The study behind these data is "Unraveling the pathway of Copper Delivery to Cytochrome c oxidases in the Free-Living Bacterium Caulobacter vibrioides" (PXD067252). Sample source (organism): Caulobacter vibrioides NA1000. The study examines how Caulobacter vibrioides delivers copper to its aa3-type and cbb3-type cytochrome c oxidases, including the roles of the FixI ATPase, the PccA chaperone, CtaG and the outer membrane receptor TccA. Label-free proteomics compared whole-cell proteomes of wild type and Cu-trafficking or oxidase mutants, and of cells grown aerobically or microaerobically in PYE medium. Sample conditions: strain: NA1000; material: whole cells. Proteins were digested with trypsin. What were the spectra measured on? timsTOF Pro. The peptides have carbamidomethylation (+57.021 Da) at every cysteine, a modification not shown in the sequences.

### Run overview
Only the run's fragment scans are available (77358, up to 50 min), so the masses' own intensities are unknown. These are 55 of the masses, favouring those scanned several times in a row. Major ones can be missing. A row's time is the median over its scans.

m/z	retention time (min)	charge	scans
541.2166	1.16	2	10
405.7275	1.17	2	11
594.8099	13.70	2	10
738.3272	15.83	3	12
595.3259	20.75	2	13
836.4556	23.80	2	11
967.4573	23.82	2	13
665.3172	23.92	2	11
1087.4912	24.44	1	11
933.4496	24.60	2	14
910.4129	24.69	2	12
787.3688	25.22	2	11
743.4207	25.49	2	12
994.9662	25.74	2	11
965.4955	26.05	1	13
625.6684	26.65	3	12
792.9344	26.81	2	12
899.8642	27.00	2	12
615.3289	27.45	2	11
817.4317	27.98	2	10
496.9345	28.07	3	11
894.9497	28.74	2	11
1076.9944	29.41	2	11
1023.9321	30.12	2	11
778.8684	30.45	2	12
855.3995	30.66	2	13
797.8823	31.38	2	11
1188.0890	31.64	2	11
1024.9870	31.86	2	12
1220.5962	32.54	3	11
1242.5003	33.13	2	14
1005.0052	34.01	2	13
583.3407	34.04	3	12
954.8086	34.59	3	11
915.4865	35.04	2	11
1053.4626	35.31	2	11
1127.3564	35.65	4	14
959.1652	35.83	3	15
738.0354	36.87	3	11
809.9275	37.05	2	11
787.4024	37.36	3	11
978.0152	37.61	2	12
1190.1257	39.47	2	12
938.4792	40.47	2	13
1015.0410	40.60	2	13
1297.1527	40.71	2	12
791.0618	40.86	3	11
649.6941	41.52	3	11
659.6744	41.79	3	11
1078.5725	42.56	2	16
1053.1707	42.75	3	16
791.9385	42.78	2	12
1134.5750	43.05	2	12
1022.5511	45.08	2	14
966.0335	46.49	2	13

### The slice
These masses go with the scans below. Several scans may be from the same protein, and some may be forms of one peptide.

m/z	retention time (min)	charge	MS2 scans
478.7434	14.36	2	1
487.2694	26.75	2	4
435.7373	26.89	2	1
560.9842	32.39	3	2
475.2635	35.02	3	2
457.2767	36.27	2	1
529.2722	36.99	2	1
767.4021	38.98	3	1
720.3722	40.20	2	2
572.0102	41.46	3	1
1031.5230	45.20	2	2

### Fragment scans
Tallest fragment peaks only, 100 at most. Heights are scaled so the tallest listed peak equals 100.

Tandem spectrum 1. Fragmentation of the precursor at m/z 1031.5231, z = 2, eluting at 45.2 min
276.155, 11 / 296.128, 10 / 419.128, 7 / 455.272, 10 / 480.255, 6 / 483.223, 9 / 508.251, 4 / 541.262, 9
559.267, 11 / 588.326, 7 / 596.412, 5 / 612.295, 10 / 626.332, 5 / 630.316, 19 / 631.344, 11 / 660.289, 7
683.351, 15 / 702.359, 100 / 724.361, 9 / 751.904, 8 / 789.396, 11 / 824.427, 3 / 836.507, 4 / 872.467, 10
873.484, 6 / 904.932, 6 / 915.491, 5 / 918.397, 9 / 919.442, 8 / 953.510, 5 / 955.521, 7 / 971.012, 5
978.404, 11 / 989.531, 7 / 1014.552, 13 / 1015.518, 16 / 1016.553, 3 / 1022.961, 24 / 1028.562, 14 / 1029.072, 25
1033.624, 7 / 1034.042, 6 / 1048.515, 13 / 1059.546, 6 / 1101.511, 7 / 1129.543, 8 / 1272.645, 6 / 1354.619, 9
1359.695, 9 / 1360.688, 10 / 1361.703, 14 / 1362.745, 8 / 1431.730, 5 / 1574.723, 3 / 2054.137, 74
Identified fragments: no assignments
Best hit: no reliable match
Several fragments fit a peptide of similar m/z: SLSEAAAAAFQAAGLPPEFGR [z=2] - y4 508.251, y6 702.359, y8 872.467, b15 1359.695, y14 1431.730

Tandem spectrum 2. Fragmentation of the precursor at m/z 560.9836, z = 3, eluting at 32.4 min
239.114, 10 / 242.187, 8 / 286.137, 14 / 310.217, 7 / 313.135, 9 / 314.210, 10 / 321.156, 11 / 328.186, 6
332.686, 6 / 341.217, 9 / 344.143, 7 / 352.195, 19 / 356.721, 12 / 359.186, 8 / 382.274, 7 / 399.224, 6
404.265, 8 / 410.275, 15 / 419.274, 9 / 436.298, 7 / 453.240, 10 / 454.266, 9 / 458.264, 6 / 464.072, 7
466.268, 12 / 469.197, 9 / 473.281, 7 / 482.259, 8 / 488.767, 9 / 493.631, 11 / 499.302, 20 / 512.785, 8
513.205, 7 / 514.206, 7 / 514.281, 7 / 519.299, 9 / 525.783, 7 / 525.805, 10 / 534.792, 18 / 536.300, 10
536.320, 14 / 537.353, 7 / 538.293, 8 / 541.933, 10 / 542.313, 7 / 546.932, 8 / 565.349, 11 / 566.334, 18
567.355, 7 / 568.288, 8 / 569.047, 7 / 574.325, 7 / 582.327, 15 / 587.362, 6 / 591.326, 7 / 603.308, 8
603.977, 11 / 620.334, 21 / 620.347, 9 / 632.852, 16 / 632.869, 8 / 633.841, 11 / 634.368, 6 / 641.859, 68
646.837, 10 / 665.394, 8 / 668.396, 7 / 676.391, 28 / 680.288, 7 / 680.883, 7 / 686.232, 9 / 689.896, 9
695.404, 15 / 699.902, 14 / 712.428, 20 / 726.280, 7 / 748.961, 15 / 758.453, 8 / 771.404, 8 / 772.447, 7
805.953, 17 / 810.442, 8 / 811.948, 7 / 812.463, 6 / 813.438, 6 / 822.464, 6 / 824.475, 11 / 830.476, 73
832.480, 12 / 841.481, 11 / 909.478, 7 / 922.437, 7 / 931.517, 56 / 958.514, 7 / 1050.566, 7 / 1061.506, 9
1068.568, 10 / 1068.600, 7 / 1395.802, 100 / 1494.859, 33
Identified fragments:
HT internal	239.114
b3	286.137
VIT internal	314.210
DVI internal	328.186
TLH internal	352.195
b4	399.224
y3	404.265
LTDK internal	458.264
y8 2+	466.268
b5-H2O	482.259
y4	519.299
y9-H2O 2+	525.783
y9 2+	534.792
y10-H2O 2+	582.327
y10 2+	591.326
y5-NH3	603.308
y5	620.334
y11-H2O 2+	632.852
y11 2+	641.859
y12-NH3 2+	689.896
y7-H2O	812.463
y7-NH3	813.438
y7	830.476
y8	931.517
y9-H2O	1050.566
y9	1068.568
y12	1395.802
y13	1494.859
Best hit: ADVITLHTPLTDKTR, probability 99%

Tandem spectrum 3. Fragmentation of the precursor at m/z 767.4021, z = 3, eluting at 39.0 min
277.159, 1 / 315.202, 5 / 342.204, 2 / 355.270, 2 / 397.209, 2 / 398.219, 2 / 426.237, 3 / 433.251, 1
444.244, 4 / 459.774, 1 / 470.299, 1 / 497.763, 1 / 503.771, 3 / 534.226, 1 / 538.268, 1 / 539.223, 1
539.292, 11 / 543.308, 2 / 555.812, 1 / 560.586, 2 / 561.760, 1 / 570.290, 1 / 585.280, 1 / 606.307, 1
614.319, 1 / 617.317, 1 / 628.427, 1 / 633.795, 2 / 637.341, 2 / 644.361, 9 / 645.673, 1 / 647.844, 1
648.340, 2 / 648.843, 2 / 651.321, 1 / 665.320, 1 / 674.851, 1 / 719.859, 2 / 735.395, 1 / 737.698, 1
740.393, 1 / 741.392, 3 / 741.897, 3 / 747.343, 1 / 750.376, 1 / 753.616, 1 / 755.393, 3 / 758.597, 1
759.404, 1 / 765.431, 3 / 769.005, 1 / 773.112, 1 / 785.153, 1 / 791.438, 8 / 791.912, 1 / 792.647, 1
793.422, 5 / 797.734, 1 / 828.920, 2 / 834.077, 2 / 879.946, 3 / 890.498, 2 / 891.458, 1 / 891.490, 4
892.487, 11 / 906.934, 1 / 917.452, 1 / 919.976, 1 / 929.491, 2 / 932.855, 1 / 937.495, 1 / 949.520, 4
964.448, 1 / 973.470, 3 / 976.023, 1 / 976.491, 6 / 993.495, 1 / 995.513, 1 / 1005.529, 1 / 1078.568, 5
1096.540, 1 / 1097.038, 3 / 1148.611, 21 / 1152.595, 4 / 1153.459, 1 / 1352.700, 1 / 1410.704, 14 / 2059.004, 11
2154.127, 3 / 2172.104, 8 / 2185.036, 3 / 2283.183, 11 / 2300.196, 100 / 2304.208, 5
Identified fragments:
y3	315.202
LLD internal	342.204
b3	355.270
b7 2+	397.209
y4-H2O	426.237
y4	444.244
b4	470.299
b10 2+	503.771
b11 2+	539.292
y5	543.308
y6	644.361
y12 2+	647.844
b13 2+	648.340
b13 2+ 13C	648.843
b15 2+	755.393
a7	765.431
y7	791.438
b7	793.422
b16 2+	828.920
y8	890.498
b8	892.487
y18-H2O 2+	906.934
b18-H2O 2+	919.976
b9	949.520
y19-H2O 2+	964.448
y19 2+	973.470
b19 2+	993.495
y9	1005.529
b12	1148.611
y10	1152.595
b14	1410.704
y20	2059.004
b21	2154.127
y21	2172.104
p	2300.196
Best hit: KLLDEGHVGGAAFDVFTVEPAK, probability 90%; KLLDEGHVGGAAFDVFVTEPAK, probability 10%
More than one sequence is compatible with the scan.

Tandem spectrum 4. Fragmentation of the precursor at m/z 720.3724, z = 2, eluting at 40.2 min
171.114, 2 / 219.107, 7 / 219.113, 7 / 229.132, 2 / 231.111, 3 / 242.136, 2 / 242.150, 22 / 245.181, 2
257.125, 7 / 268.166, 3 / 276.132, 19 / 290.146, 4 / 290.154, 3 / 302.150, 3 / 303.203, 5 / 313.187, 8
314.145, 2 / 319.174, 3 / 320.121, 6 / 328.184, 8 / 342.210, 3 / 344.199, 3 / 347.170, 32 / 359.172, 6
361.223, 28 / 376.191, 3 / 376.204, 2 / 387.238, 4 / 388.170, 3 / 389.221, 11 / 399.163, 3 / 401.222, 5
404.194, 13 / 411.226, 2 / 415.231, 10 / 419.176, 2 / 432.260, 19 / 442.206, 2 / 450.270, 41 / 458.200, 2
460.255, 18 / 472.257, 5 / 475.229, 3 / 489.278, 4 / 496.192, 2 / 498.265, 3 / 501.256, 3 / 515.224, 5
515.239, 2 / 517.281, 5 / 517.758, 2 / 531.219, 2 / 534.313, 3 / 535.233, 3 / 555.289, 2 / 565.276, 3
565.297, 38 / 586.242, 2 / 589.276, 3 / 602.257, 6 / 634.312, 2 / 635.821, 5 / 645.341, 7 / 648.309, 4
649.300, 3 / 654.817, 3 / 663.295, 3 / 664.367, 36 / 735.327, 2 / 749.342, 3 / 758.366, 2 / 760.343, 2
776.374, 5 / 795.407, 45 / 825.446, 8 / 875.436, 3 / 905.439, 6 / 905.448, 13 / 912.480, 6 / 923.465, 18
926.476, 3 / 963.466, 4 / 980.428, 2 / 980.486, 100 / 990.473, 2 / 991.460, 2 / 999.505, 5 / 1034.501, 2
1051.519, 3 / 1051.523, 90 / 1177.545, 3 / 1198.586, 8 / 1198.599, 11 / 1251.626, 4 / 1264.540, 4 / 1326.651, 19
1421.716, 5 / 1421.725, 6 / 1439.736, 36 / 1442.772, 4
Identified fragments:
b2	171.114
AF internal	219.113
b3	242.150
AGQ internal	257.125
GAF internal	276.132
y3	303.203
GAFA internal	347.170
QMV internal	359.172
a4	361.223
b4	389.221
FAGQ internal	404.194
y4-H2O	432.260
y4	450.270
b5	460.255
a6	489.278
b6	517.281
y5	565.297
b7	645.341
y13-H2O 2+	654.817
y6	664.367
b8-H2O	758.366
b8	776.374
y7	795.407
b9	875.436
y8-H2O	905.448
y8	923.465
y9-NH3	963.466
y9	980.486
b10	990.473
y10-NH3	1034.501
y10	1051.523
y11	1198.586
y12-H2O	1251.626
y13	1326.651
p	1439.736
Best hit: IGAFAGQMVDFGVK, probability 99%
Another precursor seems to contribute: VLDLSSPEDLVPR [z=2] - b3 328.184, y7 825.446, y8 912.480, y9 999.505

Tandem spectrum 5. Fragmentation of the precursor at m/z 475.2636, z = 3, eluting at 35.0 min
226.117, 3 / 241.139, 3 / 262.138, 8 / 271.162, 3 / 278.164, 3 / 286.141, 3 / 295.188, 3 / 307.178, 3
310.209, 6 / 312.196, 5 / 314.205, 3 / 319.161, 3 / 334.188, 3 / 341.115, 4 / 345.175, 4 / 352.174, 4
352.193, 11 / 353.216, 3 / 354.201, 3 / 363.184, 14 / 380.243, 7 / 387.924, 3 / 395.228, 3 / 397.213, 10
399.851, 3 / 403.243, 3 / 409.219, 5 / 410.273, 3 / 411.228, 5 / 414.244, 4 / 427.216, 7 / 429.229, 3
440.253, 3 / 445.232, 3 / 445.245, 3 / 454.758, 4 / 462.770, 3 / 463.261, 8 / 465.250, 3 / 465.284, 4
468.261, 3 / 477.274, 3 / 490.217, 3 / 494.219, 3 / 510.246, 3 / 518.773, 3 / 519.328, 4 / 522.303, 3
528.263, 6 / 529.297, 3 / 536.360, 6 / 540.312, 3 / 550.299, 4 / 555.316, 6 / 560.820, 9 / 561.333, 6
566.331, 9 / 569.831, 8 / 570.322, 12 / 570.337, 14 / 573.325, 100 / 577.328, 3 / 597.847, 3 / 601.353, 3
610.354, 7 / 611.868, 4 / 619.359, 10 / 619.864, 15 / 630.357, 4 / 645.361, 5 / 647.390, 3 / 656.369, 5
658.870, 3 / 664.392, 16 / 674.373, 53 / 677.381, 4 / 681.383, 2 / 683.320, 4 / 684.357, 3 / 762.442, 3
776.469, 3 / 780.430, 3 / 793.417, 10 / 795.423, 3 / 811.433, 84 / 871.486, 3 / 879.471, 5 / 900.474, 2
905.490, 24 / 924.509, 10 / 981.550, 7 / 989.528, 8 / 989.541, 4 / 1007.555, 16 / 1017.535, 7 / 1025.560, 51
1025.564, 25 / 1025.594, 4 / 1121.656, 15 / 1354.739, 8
Relative to scan 2, this peptide measures about 257.16 Da lighter. The peaks in common include that scan's b3. Moved by the same mass: that scan's y4 to 262.138 (y2 here), y5 to 363.184 (y3 here), y7 to 573.325 (y5 here), y8 to 674.373 (y6 here).
Identified fragments:
y2	262.138
y5-H2O 2+	278.164
b3	286.141
VIT internal	314.205
y3-H2O	345.175
y3	363.184
y7-H2O 2+	397.213
PLTD internal	427.216
y8 2+	462.770
ITLH internal	465.284
b10-H2O 2+	522.303
y5-H2O	555.316
y10-H2O 2+	560.820
y10 2+	569.831
y5	573.325
y11-H2O 2+	610.354
y11 2+	619.359
y6-H2O	656.369
y6	674.373
y7-H2O	793.417
y7	811.433
y8	924.509
y9-H2O	1007.555
y9	1025.564
Best hit: ADVITLHTPLTDK, probability 99%

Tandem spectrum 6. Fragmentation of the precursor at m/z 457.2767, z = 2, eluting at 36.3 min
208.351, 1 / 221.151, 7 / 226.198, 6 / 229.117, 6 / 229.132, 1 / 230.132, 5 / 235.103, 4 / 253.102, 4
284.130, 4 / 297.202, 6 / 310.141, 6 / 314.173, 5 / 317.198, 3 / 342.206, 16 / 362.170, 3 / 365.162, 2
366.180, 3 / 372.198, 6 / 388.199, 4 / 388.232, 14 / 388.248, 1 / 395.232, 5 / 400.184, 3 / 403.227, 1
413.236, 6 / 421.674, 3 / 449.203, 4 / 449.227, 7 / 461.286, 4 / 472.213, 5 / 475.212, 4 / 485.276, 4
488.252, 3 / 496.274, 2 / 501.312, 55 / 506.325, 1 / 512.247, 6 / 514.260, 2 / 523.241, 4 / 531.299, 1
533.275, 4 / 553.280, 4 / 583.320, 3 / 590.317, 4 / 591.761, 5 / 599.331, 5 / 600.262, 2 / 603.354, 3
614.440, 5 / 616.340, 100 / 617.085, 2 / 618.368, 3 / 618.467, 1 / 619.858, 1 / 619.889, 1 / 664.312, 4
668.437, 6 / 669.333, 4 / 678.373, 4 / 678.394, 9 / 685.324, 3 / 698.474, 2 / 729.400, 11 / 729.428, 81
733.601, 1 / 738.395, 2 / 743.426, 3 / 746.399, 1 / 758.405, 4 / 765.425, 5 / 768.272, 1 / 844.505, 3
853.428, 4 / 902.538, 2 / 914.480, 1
Identified fragments:
LD internal	229.117
y2-NH3	229.132
y3	317.198
y4	388.232
b4-H2O	395.232
b4	413.236
y5	501.312
y6	616.340
y7	729.428
Best hit: ALLDLAAAR, probability 99%

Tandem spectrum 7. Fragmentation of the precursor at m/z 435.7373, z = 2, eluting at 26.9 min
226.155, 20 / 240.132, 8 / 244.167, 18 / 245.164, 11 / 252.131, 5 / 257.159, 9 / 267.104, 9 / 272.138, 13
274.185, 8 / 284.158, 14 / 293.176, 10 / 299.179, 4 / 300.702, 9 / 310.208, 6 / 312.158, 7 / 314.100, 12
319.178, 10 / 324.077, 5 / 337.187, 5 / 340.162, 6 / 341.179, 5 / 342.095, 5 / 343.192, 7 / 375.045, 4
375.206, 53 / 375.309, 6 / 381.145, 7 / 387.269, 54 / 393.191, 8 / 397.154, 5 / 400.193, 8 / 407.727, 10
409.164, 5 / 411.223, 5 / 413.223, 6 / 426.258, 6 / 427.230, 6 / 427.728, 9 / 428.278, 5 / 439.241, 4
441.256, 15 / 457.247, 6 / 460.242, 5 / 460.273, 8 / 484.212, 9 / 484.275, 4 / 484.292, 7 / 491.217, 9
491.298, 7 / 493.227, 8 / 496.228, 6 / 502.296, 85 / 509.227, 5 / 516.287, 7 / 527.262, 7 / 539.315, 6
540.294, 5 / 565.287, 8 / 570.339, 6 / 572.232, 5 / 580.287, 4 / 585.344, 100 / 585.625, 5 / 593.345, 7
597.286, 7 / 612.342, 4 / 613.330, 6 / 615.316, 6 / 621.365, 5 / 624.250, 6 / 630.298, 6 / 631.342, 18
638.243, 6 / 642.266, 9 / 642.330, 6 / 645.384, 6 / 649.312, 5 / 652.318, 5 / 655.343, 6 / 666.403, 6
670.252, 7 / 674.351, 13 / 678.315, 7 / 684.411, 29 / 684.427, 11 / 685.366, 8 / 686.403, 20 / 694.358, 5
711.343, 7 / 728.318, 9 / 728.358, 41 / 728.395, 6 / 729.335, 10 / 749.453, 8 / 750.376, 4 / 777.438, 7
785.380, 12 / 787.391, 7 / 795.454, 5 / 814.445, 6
Identified fragments:
b3	240.132
y2-NH3	257.159
y2	274.185
p-NH3 2+	427.230
y4-H2O	484.292
y4	502.296
b6	597.286
y5-H2O	613.330
y5	631.342
y6	728.395
Best hit: AAPELDVR, probability 90%

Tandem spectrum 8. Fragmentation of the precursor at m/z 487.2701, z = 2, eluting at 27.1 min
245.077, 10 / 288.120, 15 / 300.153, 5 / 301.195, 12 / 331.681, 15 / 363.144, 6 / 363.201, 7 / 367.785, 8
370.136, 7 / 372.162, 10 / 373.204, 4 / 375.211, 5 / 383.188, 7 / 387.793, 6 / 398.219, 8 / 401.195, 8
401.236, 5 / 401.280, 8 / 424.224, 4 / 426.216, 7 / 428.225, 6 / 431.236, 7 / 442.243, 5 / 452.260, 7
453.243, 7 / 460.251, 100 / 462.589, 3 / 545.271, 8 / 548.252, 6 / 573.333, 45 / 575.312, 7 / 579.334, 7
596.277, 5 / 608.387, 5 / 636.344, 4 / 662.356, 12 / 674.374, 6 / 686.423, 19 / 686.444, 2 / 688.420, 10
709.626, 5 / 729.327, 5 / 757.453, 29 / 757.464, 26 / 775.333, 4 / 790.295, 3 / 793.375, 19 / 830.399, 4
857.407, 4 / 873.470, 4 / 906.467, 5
Identified fragments:
b3	288.120
DAL internal	300.153
y3	363.201
b4-H2O	383.188
b4	401.195
y8-NH3 2+	428.225
y4-H2O	442.243
y4	460.251
y5	573.333
y6	686.423
y7	757.453
Best hit: TDALLPSTR, probability 99%

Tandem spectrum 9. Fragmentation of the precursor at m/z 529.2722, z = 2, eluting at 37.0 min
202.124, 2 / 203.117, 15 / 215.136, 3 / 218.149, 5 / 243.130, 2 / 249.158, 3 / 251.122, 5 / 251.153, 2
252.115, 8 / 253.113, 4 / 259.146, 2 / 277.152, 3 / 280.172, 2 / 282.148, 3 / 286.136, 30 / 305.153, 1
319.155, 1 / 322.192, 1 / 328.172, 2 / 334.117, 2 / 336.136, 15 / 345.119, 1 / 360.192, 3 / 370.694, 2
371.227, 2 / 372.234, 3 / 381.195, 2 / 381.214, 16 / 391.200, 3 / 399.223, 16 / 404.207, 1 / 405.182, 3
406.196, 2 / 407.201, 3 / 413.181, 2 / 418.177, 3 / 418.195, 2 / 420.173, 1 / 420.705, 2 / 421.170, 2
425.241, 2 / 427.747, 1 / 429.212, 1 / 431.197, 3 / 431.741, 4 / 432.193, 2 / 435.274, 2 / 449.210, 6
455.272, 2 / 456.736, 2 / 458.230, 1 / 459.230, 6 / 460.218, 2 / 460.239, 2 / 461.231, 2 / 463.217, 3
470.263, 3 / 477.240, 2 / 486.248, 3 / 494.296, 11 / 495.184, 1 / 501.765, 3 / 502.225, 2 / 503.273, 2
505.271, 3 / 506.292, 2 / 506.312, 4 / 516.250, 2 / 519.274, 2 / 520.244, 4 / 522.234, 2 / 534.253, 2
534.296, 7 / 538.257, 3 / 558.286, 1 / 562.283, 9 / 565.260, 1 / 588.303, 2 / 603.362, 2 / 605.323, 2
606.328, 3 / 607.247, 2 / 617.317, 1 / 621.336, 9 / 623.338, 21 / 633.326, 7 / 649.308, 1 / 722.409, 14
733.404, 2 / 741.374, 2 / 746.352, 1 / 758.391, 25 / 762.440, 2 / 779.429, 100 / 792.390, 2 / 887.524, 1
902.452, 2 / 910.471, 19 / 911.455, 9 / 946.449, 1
Identified fragments:
y2	218.149
a2	251.122
b3	336.136
y3	381.214
GVEL internal	399.223
ELY internal	406.196
y4	494.296
y5-H2O	605.323
y5	623.338
y6	722.409
y7	779.429
y8	910.471
Best hit: FMGVELYAK, probability 99%

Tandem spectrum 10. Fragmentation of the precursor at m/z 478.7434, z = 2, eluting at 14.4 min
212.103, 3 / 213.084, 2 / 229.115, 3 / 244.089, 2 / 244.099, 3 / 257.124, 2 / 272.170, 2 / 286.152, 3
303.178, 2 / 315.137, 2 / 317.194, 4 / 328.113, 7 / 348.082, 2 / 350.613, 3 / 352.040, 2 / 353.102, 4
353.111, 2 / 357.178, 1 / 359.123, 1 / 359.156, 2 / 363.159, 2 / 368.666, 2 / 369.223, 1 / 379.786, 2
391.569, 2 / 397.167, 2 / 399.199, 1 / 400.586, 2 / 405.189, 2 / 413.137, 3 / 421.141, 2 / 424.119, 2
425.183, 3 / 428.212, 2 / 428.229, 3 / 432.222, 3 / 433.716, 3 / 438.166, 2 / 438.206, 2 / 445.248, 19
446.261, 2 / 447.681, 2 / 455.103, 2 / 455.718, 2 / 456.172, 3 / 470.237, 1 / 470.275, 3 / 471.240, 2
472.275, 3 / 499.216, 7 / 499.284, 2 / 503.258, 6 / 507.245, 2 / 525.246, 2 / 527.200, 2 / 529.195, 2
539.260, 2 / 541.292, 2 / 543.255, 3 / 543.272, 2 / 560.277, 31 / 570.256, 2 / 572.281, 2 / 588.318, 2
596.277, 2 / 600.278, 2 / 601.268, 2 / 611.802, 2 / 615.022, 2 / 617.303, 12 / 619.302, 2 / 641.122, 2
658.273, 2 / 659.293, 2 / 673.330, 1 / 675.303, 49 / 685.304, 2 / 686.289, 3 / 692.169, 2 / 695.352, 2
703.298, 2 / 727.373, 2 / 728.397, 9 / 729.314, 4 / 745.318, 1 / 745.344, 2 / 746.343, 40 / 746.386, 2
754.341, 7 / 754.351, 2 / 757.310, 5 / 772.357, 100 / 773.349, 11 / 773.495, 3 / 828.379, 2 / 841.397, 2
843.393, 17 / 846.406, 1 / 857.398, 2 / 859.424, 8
Identified fragments:
PD internal	213.084
y3	317.194
PDD internal	328.113
y4-NH3	428.229
y4	445.248
PDDQ internal	456.172
y5-NH3	543.255
y5	560.277
y6-NH3	658.273
y6	675.303
y7-H2O	754.351
y7	772.357
y8	843.393
Best hit: IAPDDQAAR, probability 99%

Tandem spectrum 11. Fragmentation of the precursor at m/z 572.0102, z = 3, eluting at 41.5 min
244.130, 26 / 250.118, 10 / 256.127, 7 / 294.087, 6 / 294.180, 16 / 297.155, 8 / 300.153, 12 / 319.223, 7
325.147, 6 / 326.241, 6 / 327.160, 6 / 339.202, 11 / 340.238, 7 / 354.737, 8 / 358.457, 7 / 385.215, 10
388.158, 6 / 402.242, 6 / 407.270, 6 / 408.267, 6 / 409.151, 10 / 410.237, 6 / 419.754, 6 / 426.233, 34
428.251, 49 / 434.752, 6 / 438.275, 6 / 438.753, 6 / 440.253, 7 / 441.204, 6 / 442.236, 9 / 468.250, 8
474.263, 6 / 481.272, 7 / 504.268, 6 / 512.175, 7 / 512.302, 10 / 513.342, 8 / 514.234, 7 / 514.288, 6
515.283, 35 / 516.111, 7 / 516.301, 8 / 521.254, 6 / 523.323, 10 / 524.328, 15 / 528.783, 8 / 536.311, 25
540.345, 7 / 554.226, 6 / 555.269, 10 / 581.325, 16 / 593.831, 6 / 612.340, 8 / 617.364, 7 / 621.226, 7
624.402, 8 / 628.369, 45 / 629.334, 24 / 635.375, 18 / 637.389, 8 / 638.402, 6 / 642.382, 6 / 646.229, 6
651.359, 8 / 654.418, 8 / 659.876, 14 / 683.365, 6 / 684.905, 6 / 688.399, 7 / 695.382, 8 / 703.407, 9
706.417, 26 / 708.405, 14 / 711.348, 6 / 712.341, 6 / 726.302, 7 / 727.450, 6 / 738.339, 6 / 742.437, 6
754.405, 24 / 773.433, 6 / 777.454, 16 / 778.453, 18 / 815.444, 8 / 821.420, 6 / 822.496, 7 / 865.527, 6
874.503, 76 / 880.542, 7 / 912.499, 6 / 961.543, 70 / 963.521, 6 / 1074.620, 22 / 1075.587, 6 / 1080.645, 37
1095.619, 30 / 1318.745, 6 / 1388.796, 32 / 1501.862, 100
Identified fragments:
y2	294.180
IAD internal	300.153
b3	326.241
PAAV internal	339.202
y3	407.270
IADK internal	428.251
y9 2+	481.272
b5	512.302
y4	536.311
y5-H2O	617.364
y5	635.375
y6-H2O	688.399
y6	706.417
y14-H2O 2+	742.437
y7	777.454
b8-H2O	822.496
y8	874.503
y9	961.543
y10	1074.620
y13	1388.796
y14	1501.862
Best hit: VLIADKLSPAAVEIFK, probability 99%

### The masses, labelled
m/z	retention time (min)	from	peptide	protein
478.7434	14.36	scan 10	IAPDDQAAR	Xanthine and CO dehydrogenases maturation factor, XdhC/CoxF family (A0A0H3CE19)
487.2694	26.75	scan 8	TDALLPSTR	cleA
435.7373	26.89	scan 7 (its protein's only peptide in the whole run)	AAPELDVR	ATP-dependent acyl-CoA ligase (A0A258CPP3) (rests on one peptide)
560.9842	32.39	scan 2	ADVITLHTPLTDKTR	D-3-phosphoglycerate dehydrogenase (A0A0H3CCT7)
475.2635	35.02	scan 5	ADVITLHTPLTDK	D-3-phosphoglycerate dehydrogenase (A0A0H3CCT7)
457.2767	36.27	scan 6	ALLDLAAAR	Xanthine and CO dehydrogenases maturation factor, XdhC/CoxF family (A0A0H3CE19)
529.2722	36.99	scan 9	FMGVELYAK	D-3-phosphoglycerate dehydrogenase (A0A0H3CCT7)
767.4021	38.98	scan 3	KLLDEGHVGGAAFDVFTVEPAK	D-3-phosphoglycerate dehydrogenase (A0A0H3CCT7)
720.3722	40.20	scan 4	IGAFAGQMVDFGVK	D-3-phosphoglycerate dehydrogenase (A0A0H3CCT7)
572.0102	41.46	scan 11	VLIADKLSPAAVEIFK	D-3-phosphoglycerate dehydrogenase (A0A0H3CCT7)
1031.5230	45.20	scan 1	not assigned	-

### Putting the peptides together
- Scans 2, 3, 4, 5, 9 and 11: 6 peptides of D-3-phosphoglycerate dehydrogenase (CCNA_03322, A0A0H3CCT7). These scans cover residues 6-21, 135-143, 197-211, 244-265 and 336-349 of its 526 residues.
- Scans 6 and 10: 2 peptides of Xanthine and CO dehydrogenases maturation factor, XdhC/CoxF family (CCNA_03692, A0A0H3CE19). These scans cover residues 150-167 of its 360 residues.